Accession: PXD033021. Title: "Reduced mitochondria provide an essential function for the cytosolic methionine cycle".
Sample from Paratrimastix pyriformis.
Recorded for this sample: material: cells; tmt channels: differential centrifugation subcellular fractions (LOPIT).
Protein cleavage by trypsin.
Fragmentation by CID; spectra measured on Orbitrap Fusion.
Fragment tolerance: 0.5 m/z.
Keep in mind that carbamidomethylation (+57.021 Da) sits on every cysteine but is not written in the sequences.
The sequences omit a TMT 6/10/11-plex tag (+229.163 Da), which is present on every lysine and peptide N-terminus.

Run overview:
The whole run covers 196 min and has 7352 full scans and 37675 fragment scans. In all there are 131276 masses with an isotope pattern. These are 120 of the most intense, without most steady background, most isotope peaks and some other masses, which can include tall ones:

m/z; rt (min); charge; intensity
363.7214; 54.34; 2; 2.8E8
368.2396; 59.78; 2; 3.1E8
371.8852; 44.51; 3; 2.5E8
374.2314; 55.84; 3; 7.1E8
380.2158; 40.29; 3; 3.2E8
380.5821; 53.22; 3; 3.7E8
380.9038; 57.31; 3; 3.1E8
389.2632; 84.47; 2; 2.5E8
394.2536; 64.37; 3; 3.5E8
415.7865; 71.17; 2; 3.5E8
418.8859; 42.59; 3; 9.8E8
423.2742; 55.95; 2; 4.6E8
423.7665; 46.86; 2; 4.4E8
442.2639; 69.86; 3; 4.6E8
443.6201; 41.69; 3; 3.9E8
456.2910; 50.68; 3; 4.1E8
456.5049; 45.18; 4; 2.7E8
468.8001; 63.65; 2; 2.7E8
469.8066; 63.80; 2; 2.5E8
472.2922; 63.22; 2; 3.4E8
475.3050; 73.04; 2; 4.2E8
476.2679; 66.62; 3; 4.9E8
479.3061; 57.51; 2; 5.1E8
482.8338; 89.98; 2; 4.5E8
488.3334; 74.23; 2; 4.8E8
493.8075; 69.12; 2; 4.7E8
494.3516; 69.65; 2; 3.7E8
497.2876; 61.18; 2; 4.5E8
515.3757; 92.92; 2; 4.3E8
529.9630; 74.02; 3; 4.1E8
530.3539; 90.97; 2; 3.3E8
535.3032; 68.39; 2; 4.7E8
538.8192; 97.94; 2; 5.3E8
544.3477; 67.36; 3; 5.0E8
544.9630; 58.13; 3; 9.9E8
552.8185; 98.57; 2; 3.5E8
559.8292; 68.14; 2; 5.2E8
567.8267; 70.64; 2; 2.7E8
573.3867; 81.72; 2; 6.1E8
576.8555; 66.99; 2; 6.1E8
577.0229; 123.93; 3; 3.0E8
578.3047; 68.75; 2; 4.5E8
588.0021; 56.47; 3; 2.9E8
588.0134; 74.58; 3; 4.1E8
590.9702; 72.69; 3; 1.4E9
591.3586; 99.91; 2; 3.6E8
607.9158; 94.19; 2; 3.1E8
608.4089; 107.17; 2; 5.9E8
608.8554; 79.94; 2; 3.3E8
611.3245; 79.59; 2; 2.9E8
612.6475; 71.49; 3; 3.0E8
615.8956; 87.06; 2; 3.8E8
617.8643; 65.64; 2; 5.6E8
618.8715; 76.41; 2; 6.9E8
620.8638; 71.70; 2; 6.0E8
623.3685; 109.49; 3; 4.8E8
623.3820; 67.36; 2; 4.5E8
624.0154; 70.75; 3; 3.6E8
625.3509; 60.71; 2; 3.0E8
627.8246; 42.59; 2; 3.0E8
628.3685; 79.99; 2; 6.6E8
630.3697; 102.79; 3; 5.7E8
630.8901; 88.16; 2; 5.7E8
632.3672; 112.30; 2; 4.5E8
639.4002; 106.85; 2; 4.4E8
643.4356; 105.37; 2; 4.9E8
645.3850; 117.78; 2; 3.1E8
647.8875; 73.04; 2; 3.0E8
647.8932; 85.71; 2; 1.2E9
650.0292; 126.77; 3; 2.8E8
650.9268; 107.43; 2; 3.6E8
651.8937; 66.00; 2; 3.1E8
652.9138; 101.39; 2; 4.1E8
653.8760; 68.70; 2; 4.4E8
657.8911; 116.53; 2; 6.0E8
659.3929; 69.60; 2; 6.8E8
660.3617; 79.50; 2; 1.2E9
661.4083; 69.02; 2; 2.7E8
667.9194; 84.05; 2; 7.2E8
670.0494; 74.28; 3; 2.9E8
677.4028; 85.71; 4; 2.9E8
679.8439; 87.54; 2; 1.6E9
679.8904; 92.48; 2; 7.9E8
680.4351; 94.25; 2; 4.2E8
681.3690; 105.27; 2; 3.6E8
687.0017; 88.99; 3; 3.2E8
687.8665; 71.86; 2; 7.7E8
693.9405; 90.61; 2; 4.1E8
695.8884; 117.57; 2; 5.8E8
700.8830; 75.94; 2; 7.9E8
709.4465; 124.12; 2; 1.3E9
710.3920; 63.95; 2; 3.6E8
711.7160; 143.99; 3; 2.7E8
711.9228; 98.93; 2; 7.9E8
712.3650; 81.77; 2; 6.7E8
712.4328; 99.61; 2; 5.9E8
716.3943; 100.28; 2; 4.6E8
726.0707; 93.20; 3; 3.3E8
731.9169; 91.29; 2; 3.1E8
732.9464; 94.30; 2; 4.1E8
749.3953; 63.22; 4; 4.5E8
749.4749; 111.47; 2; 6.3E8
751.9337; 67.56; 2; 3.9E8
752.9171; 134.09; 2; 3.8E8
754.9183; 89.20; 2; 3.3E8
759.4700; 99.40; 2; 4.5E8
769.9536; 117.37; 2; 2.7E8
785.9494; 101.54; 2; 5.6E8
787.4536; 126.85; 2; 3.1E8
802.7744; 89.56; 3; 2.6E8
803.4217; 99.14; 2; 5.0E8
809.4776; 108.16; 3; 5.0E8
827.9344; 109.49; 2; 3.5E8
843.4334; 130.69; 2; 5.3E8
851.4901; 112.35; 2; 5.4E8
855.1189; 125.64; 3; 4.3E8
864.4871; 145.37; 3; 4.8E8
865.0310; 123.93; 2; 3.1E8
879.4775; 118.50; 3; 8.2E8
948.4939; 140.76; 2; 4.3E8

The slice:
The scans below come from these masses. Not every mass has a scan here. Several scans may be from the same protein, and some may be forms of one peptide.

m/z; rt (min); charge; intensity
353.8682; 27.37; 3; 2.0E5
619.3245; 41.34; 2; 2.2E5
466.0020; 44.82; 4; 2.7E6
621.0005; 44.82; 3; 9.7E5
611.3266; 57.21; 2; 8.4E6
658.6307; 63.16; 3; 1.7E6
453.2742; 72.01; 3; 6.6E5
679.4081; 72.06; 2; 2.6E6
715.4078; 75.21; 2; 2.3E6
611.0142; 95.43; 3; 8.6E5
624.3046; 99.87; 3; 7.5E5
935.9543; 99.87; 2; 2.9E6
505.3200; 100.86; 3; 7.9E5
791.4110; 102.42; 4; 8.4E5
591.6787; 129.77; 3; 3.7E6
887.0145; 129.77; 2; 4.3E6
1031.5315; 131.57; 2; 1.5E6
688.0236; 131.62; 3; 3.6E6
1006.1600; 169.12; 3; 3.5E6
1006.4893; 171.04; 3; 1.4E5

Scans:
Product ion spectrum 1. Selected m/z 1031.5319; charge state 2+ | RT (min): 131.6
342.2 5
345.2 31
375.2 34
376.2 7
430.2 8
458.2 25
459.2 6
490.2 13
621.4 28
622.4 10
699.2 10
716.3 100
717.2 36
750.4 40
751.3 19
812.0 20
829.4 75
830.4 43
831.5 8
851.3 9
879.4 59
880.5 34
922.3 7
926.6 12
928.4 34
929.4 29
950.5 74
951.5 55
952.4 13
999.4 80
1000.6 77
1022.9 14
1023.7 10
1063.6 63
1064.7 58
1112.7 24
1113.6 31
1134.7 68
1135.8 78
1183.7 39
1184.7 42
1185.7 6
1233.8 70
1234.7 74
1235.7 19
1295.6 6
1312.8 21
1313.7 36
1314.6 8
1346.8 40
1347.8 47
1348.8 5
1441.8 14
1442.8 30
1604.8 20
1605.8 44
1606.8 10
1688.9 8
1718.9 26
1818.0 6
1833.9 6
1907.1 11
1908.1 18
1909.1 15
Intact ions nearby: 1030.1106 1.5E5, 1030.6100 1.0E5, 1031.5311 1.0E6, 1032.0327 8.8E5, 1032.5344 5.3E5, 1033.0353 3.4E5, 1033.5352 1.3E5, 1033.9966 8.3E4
Fragment assignments: 375.2 is y(3), 490.2 is y(4), 716.3 is y(6), 829.4 is y(7), 928.4 is y(8), 999.4 is y(9), 1112.7 is y(10), 1183.7 is y(11), 1312.8 is y(12), 1441.8 is y(13), 1604.8 is y(14), 345.2 is b(1), 458.2 is b(2), 621.4 is b(3), 750.4 is b(4), 879.4 is b(5), 950.5 is b(6), 1063.6 is b(7), 1134.7 is b(8), 1233.8 is b(9), 1346.8 is b(10), 699.2 is y(6)-NH3, 1295.6 is y(12)-NH3, 430.2 is a(2), 851.3 is a(5), 1022.9 is prec-H2O++, 376.2 is y(3) isotope, 459.2 is b(2) isotope, 622.4 is b(3) isotope, 717.2 is y(6) isotope, 751.3 is b(4) isotope, 830.4 is y(7) isotope, 880.5 is b(5) isotope, 951.5 is b(6) isotope
Rank 1: DIYEEAIAVLPEDEAR, very strong
Source protein: Pre-mRNA-splicing factor SYF1 (PAPYR_5977, A0ABQ8ULS6)

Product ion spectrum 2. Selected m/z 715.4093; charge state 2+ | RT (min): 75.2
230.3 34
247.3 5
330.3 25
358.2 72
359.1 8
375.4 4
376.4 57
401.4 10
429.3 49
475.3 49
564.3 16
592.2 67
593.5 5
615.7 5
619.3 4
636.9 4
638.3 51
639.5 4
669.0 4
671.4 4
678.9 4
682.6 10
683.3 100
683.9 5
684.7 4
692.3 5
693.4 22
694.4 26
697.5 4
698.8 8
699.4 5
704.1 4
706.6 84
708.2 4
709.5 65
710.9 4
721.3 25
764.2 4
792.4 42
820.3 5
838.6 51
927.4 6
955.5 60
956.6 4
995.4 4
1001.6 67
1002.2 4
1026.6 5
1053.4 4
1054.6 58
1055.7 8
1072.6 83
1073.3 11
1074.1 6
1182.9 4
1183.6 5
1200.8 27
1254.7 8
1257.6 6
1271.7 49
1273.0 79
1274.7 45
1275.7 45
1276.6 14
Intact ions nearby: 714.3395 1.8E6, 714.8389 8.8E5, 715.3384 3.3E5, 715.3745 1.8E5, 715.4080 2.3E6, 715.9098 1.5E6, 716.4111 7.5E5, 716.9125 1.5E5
Fragment assignments: 376.4 is y(1), 475.3 is y(2), 638.3 is y(3), 709.5 is y(4), 838.6 is y(5), 1001.6 is y(6), 1072.6 is y(7), 358.2 is b(1), 429.3 is b(2), 592.2 is b(3), 721.3 is b(4), 792.4 is b(5), 955.5 is b(6), 1054.6 is b(7), 692.3 is y(4)-NH3, 820.3 is y(5)-H2O, 330.3 is a(1), 401.4 is a(2), 564.3 is a(3), 693.4 is a(4), 927.4 is a(6), 1026.6 is a(7), 706.6 is prec-H2O++, 359.1 is b(1) isotope, 956.6 is b(6) isotope
Rank 1: QAYEAYVK, very strong
Source protein: WWE domain-containing protein (PAPYR_11311, A0ABQ8U887)

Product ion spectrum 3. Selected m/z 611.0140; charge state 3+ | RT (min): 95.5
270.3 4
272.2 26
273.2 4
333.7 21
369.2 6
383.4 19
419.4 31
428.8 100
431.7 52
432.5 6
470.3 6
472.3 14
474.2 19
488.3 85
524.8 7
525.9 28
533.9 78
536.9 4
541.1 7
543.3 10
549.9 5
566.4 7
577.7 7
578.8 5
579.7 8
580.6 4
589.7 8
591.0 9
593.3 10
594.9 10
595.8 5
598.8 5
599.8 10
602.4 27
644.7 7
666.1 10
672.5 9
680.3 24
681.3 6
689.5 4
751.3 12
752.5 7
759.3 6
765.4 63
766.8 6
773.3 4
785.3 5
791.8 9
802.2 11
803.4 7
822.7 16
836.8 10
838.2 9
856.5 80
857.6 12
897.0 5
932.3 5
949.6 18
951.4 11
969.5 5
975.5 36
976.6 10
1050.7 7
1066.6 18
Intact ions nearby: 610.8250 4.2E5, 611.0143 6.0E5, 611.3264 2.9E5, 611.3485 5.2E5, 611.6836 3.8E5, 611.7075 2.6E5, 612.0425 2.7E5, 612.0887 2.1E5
Fragment assignments: 472.3 is y(4), 543.3 is y(5), 272.2 is y(5)++, 759.3 is y(7), 856.5 is y(8), 428.8 is y(8)++, 969.5 is y(9), 1066.6 is y(10), 533.9 is y(10)++, 333.7 is b(4)++, 765.4 is b(5), 383.4 is b(5)++, 431.7 is b(6)++, 975.5 is b(7), 488.3 is b(7)++, 536.9 is b(8)++, 680.3 is b(11)++, 270.3 is y(2)-H2O, 524.8 is y(10)-H2O++, 857.6 is y(8) isotope, 976.6 is b(7) isotope
Rank 1: HLADVPLPSEAPSLR, very strong
Source protein: Uncharacterized protein (PAPYR_164, A0ABQ8UV14)

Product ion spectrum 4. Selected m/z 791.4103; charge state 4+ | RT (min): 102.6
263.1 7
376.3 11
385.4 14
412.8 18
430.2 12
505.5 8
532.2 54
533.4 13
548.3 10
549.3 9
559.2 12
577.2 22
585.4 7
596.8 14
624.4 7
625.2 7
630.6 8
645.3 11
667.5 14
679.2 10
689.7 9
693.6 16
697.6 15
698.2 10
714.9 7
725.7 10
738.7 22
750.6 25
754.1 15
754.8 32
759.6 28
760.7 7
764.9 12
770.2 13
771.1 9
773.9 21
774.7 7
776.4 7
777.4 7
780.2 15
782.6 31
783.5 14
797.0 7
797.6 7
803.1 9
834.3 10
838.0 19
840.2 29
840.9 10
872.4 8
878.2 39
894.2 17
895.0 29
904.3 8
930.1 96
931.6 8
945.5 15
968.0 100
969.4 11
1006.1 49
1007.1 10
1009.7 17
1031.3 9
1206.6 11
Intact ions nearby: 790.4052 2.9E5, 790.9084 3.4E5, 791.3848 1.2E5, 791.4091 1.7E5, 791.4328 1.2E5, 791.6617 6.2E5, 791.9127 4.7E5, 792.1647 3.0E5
Fragment assignments: 263.1 is y(2), 376.3 is y(3), 532.2 is y(4), 645.3 is y(5), 1031.3 is y(8), 894.2 is y(15)++, 548.3 is b(10)++, 596.8 is b(11)++, 738.7 is b(14)++, 838.0 is b(16)++, 945.5 is b(18)++, 1009.7 is b(19)++, 930.1 is b(25)+++, 968.0 is b(26)+++, 1006.1 is b(27)+++, 533.4 is y(4) isotope
Rank 1: GPGAAASTPRPPSVQALTENQEEIRLDE, strong
Source protein: Pre-mRNA-splicing factor SYF1 (PAPYR_5977, A0ABQ8ULS6)

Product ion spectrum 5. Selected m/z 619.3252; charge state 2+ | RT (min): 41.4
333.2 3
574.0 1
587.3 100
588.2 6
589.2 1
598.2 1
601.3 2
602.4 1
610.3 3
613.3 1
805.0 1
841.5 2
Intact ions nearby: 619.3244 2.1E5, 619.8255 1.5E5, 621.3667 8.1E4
Fragment assignments: 333.2 is y(3), 610.3 is prec-H2O++
Rank 1: ALAM[Oxidation]SGEGTR, weak
Source protein: Pre-mRNA-splicing factor SYF1 (PAPYR_5977, A0ABQ8ULS6), if the peptide is right

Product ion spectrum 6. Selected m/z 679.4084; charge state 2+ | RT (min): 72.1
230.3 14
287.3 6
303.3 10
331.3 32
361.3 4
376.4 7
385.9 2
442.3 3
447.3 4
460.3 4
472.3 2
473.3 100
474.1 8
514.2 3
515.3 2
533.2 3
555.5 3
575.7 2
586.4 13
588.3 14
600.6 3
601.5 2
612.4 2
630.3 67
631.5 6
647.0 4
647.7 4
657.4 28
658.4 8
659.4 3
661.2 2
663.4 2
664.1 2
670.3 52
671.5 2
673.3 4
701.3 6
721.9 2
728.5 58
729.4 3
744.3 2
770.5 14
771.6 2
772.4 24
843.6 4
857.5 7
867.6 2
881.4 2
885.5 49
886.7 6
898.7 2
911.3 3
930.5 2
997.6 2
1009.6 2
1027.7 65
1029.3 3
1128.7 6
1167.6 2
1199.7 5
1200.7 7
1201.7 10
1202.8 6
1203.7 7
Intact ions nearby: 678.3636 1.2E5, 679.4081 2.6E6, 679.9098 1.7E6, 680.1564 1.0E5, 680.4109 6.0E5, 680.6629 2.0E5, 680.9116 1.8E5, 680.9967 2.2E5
Fragment assignments: 376.4 is y(1), 473.3 is y(2), 586.4 is y(3), 657.4 is y(4), 728.5 is y(5), 843.6 is y(6), 1027.7 is y(8), 331.3 is b(1), 630.3 is b(4), 701.3 is b(5), 772.4 is b(6), 885.5 is b(7), 1009.6 is y(8)-H2O, 612.4 is b(4)-H2O, 867.6 is b(7)-H2O, 303.3 is a(1), 857.5 is a(7), 670.3 is prec-H2O++, 474.1 is y(2) isotope, 631.5 is b(4) isotope, 658.4 is y(4) isotope, 729.4 is y(5) isotope, 886.7 is b(7) isotope
Rank 1: TPSDAALPK, very strong
Source protein: Uncharacterized protein (PAPYR_164, A0ABQ8UV14)

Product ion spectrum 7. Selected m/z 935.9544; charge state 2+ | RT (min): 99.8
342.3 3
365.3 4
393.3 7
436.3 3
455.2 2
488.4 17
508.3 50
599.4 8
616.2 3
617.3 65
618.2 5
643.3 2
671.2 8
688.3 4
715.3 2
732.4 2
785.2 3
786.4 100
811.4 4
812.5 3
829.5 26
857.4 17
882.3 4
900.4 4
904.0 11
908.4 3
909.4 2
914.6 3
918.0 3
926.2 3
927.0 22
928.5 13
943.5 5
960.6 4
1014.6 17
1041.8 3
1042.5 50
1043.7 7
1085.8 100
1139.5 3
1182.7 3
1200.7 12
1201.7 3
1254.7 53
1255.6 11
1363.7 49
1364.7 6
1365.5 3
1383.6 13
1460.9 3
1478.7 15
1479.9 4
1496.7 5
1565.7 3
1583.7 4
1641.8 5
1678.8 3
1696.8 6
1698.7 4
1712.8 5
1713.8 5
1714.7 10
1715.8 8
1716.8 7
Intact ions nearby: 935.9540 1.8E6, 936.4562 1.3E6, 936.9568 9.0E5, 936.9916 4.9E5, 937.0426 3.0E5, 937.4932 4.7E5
Fragment assignments: 488.4 is y(4), 617.3 is y(5), 732.4 is y(6), 943.5 is y(8), 1014.6 is y(9), 1085.8 is y(10), 1200.7 is y(11), 1363.7 is y(12), 1478.7 is y(13), 393.3 is b(1), 508.3 is b(2), 786.4 is b(4), 857.4 is b(5), 928.5 is b(6), 1042.5 is b(7), 1139.5 is b(8), 1254.7 is b(9), 1383.6 is b(10), 1496.7 is b(11), 1583.7 is b(12), 1696.8 is b(13), 599.4 is y(5)-H2O, 811.4 is y(7)-H2O, 1182.7 is y(11)-H2O, 1565.7 is b(12)-H2O, 1678.8 is b(13)-H2O, 365.3 is a(1), 643.3 is a(3), 900.4 is a(6), 829.5 is y(7) or a(5), 927.0 is prec-H2O++, 618.2 is y(5) isotope, 1043.7 is b(7) isotope, 1201.7 is y(11) isotope, 1255.6 is b(9) isotope, 1364.7 is y(12) isotope, 1479.9 is y(13) isotope
Rank 1: YDYDAANPDELSIR, very strong
Source protein: Uncharacterized protein (PAPYR_164, A0ABQ8UV14)

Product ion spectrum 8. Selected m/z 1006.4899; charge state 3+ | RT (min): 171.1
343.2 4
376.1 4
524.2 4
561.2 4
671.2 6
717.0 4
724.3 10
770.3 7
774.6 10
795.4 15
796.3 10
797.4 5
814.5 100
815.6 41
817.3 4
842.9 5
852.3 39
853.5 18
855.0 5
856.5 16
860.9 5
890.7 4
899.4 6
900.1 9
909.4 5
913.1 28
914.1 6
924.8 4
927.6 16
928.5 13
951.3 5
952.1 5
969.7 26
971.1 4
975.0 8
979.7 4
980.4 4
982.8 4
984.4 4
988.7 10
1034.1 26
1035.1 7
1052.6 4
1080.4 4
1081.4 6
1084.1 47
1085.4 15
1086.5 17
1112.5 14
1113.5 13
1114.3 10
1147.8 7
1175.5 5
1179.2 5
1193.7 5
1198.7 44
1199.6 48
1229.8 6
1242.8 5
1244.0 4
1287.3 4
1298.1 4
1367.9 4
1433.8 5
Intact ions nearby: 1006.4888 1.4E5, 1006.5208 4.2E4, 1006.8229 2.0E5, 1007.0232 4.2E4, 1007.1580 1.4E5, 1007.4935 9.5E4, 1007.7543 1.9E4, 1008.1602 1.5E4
Fragment assignments: 561.2 is y(5), 724.3 is y(6), 795.4 is y(7), 852.3 is y(8), 951.3 is y(9), 1080.4 is y(10), 1193.7 is y(11), 988.7 is y(17)++, 343.2 is b(1), 1433.8 is b(10), 856.5 is b(12)++, 913.1 is b(13)++, 969.7 is b(14)++, 1034.1 is b(15)++, 1112.5 is b(17)++, 1147.8 is b(18)++, 1175.5 is y(11)-H2O, 796.3 is y(7) isotope, 853.5 is y(8) isotope
Rank 1: LEPDQTEEYVDYLLQ[Deamidated]VGAYDEAAR, strong
Source protein: Pre-mRNA-splicing factor SYF1 (PAPYR_5977, A0ABQ8ULS6)

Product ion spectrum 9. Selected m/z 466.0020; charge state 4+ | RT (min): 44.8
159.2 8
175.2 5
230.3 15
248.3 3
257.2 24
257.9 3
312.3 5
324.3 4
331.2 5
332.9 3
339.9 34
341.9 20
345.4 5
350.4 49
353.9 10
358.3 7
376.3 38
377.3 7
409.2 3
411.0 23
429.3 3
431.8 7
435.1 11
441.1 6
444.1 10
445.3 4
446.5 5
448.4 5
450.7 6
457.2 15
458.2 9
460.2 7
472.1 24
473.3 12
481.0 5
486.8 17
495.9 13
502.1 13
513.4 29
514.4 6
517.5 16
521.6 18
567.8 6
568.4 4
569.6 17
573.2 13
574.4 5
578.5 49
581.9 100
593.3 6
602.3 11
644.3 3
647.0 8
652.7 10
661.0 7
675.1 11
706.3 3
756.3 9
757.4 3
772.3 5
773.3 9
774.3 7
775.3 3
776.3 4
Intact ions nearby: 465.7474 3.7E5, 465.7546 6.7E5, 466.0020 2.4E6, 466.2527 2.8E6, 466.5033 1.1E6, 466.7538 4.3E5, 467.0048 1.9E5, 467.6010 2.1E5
Fragment assignments: 376.3 is y(1), 513.4 is y(2), 257.2 is y(2)++, 350.4 is y(3)++, 521.6 is y(6)++, 578.5 is y(7)++, 647.0 is y(8)++, 502.1 is y(10)+++, 706.3 is b(4), 353.9 is b(4)++, 411.0 is b(5)++, 460.2 is b(6)++, 517.5 is b(7)++, 581.9 is b(8)++, 675.1 is b(9)++, 472.1 is y(5)++ or b(2), 159.2 is Imm-W, 377.3 is y(1) isotope, 514.4 is y(2) isotope
Rank 1: QNPHNVNEWHK, very strong
Source protein: Pre-mRNA-splicing factor SYF1 (PAPYR_5977, A0ABQ8ULS6)

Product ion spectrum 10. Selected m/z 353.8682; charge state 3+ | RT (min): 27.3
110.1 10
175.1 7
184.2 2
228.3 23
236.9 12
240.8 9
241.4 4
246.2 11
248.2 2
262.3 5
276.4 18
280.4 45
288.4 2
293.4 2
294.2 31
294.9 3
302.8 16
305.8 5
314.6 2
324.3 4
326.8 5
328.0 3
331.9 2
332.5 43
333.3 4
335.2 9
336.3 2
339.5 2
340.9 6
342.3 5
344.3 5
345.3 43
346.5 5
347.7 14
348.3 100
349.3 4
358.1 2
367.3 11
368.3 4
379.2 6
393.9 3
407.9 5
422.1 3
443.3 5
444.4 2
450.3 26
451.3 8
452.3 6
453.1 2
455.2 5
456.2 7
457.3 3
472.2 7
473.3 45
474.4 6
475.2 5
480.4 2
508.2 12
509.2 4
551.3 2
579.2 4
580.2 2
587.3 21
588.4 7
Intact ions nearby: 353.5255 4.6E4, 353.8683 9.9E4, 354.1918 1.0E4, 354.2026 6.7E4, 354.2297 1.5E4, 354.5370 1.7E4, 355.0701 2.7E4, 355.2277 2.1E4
Fragment assignments: 175.1 is y(1), 246.2 is y(2), 345.3 is y(3), 473.3 is y(4), 305.8 is y(5)++, 450.3 is b(2), 587.3 is b(3), 294.2 is b(3)++, 443.3 is b(6)++, 110.1 is Imm-H, 451.3 is b(2) isotope, 474.4 is y(4) isotope, 588.4 is b(3) isotope
Rank 1: GYHQVAR, moderate
Source protein: Mannosyltransferase (PAPYR_2162, A0ABQ8UU14), if the peptide is right

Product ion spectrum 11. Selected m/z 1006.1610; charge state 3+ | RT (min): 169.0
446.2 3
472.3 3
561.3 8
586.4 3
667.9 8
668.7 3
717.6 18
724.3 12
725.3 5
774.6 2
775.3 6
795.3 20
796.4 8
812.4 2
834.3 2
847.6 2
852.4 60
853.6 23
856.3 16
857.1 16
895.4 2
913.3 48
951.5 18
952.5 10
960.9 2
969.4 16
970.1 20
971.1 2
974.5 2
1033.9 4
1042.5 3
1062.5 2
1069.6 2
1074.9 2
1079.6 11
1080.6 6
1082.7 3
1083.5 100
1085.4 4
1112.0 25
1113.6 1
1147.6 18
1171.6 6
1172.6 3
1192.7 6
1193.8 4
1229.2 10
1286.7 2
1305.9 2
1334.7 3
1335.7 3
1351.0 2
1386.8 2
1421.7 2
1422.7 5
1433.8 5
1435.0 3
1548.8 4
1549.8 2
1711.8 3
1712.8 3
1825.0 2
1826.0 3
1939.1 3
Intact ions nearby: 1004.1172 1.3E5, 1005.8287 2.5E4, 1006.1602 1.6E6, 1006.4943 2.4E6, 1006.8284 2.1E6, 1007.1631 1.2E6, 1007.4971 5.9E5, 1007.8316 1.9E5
Against scan 8, this peptide measures about 0.99 Da lighter. Recurring here: that scan's b(12)++, b(14)++, b(17)++, y(5), y(6), y(7), y(8) and y(9).
Fragment assignments: 446.2 is y(4), 561.3 is y(5), 724.3 is y(6), 795.3 is y(7), 852.4 is y(8), 951.5 is y(9), 1079.6 is y(10), 1192.7 is y(11), 472.3 is b(2), 812.4 is b(5), 1042.5 is b(7), 1171.6 is b(8), 1334.7 is b(9), 667.9 is b(9)++, 1433.8 is b(10), 717.6 is b(10)++, 1548.8 is b(11), 1711.8 is b(12), 856.3 is b(12)++, 1825.0 is b(13), 969.4 is b(14)++, 1112.0 is b(17)++, 834.3 is y(8)-H2O, 913.3 is b(13)++ or b(6), 725.3 is y(6) isotope, 796.4 is y(7) isotope, 853.6 is y(8) isotope, 952.5 is y(9) isotope, 1080.6 is y(10) isotope, 1172.6 is b(8) isotope, 1193.8 is y(11) isotope, 1435.0 is b(10) isotope, 1549.8 is b(11) isotope, 1712.8 is b(12) isotope
Rank 1: LEPDQTEEYVDYLLQVGAYDEAAR, very strong
Source protein: Pre-mRNA-splicing factor SYF1 (PAPYR_5977, A0ABQ8ULS6)

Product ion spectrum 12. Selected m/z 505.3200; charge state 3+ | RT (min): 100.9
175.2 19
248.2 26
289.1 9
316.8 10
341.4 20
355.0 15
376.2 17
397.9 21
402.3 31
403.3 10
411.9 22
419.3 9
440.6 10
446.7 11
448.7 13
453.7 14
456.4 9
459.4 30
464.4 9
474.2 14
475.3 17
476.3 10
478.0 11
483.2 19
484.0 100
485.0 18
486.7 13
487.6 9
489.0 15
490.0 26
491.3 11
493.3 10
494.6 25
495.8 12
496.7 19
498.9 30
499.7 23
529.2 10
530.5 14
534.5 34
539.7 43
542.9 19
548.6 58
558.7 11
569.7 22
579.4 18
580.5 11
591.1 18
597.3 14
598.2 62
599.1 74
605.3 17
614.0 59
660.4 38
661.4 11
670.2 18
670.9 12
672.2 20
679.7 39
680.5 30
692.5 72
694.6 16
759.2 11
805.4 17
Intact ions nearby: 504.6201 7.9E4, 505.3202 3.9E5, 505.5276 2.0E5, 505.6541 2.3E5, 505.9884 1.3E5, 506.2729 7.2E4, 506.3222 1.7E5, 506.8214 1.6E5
Fragment assignments: 175.2 is y(1), 419.3 is y(3), 605.3 is y(5), 692.5 is y(6), 805.4 is y(7), 411.9 is b(5)++, 498.9 is b(7)++, 548.6 is b(8)++, 614.0 is b(9)++, 579.4 is b(3)-NH3
Rank 1: RPLLLSSVMLR, very strong
Source protein: Pre-mRNA-splicing factor SYF1 (PAPYR_5977, A0ABQ8ULS6)

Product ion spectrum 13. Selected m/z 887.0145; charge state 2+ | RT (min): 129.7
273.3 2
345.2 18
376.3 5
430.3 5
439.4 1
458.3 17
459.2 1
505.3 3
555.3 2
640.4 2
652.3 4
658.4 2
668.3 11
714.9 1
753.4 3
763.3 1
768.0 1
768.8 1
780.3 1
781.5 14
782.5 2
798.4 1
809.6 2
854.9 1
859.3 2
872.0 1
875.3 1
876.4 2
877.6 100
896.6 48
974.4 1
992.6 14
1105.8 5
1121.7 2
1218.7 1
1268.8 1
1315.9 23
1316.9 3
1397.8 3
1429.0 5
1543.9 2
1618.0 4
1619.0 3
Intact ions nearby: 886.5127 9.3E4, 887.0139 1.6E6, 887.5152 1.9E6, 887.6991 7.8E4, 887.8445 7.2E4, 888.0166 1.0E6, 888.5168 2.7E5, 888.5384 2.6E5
Fragment assignments: 376.3 is y(1), 505.3 is y(2), 652.3 is y(3), 877.6 is y(5), 992.6 is y(6), 1105.8 is y(7), 1315.9 is y(9), 1429.0 is y(10), 345.2 is b(1), 458.3 is b(2), 555.3 is b(3), 668.3 is b(4), 781.5 is b(5), 896.6 is b(6), 1121.7 is b(8), 1268.8 is b(9), 1397.8 is b(10), 430.3 is a(2), 640.4 is a(4), 753.4 is a(5), 459.2 is b(2) isotope, 782.5 is b(5) isotope, 1316.9 is y(9) isotope
Rank 1: DLPLIDPQFEK, very strong
Source protein: Pre-mRNA-splicing factor SYF1 (PAPYR_5977, A0ABQ8ULS6)

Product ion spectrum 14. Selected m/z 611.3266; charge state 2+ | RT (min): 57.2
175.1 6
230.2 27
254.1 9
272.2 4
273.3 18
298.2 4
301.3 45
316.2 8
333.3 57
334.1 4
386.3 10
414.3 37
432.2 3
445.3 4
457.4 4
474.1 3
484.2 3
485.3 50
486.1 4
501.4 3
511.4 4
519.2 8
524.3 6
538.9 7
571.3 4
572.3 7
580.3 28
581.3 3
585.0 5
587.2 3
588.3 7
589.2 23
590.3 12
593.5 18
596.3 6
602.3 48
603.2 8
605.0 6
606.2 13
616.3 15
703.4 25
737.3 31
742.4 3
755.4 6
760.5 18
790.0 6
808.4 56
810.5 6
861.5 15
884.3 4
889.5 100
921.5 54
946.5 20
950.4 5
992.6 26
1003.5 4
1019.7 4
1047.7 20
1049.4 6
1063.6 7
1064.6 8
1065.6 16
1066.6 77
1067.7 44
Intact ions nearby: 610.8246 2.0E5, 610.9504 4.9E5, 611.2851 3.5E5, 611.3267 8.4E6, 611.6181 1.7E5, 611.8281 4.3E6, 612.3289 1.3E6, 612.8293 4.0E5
Fragment assignments: 175.1 is y(1), 333.3 is y(3), 519.2 is y(5), 606.2 is y(6), 737.3 is y(7), 808.4 is y(8), 921.5 is y(9), 301.3 is b(1), 414.3 is b(2), 485.3 is b(3), 616.3 is b(4), 703.4 is b(5), 760.5 is b(6), 889.5 is b(7), 946.5 is b(8), 1047.7 is b(9), 316.2 is y(3)-NH3, 445.3 is y(4)-NH3, 501.4 is y(5)-H2O, 589.2 is y(6)-NH3, 742.4 is b(6)-H2O, 273.3 is a(1), 386.3 is a(2), 457.4 is a(3), 861.5 is a(7), 602.3 is prec-H2O++, 486.1 is b(3) isotope
Rank 1: ALAMSGEGTR, very strong
Source protein: Pre-mRNA-splicing factor SYF1 (PAPYR_5977, A0ABQ8ULS6)

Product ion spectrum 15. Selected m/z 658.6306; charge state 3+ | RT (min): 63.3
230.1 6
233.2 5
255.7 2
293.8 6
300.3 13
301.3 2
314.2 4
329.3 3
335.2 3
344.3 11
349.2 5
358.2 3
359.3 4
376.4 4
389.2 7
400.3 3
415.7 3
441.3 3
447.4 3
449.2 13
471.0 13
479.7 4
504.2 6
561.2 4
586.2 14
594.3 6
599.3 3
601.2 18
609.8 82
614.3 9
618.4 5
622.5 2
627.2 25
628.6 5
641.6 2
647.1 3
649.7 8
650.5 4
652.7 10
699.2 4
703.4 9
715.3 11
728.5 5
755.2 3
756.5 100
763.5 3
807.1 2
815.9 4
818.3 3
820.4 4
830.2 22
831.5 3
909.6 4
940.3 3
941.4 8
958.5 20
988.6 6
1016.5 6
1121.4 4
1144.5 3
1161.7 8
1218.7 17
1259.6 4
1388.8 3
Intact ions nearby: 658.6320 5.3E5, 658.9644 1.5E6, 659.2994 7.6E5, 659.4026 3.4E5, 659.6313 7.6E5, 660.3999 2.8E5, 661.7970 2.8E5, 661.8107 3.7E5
Fragment assignments: 335.2 is y(2), 449.2 is y(3), 586.2 is y(4), 293.8 is y(4)++, 715.3 is y(5), 358.2 is y(5)++, 830.2 is y(6), 415.7 is y(6)++, 958.5 is y(7), 479.7 is y(7)++, 1121.4 is y(8), 561.2 is y(8)++, 1218.7 is y(9), 609.8 is y(9)++, 815.9 is y(12)++, 344.3 is b(1), 441.3 is b(2), 627.2 is b(3), 756.5 is b(4), 1016.5 is b(6), 1144.5 is b(7), 1259.6 is b(8), 1388.8 is b(9), 763.5 is b(10)++, 820.4 is b(11)++, 471.0 is y(7)-H2O++ or y(7)-NH3++, 601.2 is y(9)-H2O++ or y(9)-NH3++, 652.7 is prec-H2O+++
Rank 1: NPWEPYQDEHNCR, very strong
Source protein: WWE domain-containing protein (PAPYR_11311, A0ABQ8U887)

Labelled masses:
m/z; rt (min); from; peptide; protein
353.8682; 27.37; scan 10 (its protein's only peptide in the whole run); GYHQVAR (uncertain); Mannosyltransferase (A0ABQ8UU14), if the peptide is right (rests on one peptide)
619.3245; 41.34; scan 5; ALAM[Oxidation]SGEGTR (uncertain); Pre-mRNA-splicing factor SYF1 (A0ABQ8ULS6), if the peptide is right
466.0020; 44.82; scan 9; QNPHNVNEWHK; Pre-mRNA-splicing factor SYF1 (A0ABQ8ULS6)
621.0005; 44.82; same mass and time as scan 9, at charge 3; QNPHNVNEWHK; Pre-mRNA-splicing factor SYF1 (A0ABQ8ULS6)
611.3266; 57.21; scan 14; ALAMSGEGTR; Pre-mRNA-splicing factor SYF1 (A0ABQ8ULS6)
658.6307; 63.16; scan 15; NPWEPYQDEHNCR; WWE domain-containing protein (A0ABQ8U887)
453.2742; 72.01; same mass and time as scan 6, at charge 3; TPSDAALPK; Uncharacterized protein (A0ABQ8UV14)
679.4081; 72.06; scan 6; TPSDAALPK; Uncharacterized protein (A0ABQ8UV14)
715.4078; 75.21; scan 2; QAYEAYVK; WWE domain-containing protein (A0ABQ8U887)
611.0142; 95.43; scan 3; HLADVPLPSEAPSLR; Uncharacterized protein (A0ABQ8UV14)
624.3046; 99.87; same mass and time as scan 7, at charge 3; YDYDAANPDELSIR; Uncharacterized protein (A0ABQ8UV14)
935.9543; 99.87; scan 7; YDYDAANPDELSIR; Uncharacterized protein (A0ABQ8UV14)
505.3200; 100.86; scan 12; RPLLLSSVMLR; Pre-mRNA-splicing factor SYF1 (A0ABQ8ULS6)
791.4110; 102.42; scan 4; GPGAAASTPRPPSVQALTENQEEIRLDE; Pre-mRNA-splicing factor SYF1 (A0ABQ8ULS6)
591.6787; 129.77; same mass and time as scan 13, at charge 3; DLPLIDPQFEK; Pre-mRNA-splicing factor SYF1 (A0ABQ8ULS6)
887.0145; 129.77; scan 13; DLPLIDPQFEK; Pre-mRNA-splicing factor SYF1 (A0ABQ8ULS6)
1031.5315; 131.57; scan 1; DIYEEAIAVLPEDEAR; Pre-mRNA-splicing factor SYF1 (A0ABQ8ULS6)
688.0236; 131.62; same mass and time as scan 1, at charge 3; DIYEEAIAVLPEDEAR; Pre-mRNA-splicing factor SYF1 (A0ABQ8ULS6)
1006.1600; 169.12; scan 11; LEPDQTEEYVDYLLQVGAYDEAAR; Pre-mRNA-splicing factor SYF1 (A0ABQ8ULS6)
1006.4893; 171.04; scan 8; LEPDQTEEYVDYLLQ[Deamidated]VGAYDEAAR; Pre-mRNA-splicing factor SYF1 (A0ABQ8ULS6)

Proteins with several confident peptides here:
- Scans 1, 4, 8, 9, 11, 12, 13 and 14: 7 peptides of Pre-mRNA-splicing factor SYF1 (PAPYR_5977, A0ABQ8ULS6). These scans cover residues 67-77, 159-182, 310-331, 428-437, 623-638 and 878-905 of its 905 residues. Scan 5 may belong here too.
- Scans 2 and 15: 2 peptides of WWE domain-containing protein (PAPYR_11311, A0ABQ8U887). These scans cover residues 24-36 and 124-131 of its 173 residues.
- Scans 3, 6 and 7: 3 peptides of Uncharacterized protein (PAPYR_164, A0ABQ8UV14). These scans cover residues 21-34, 170-184 and 206-214 of its 379 residues.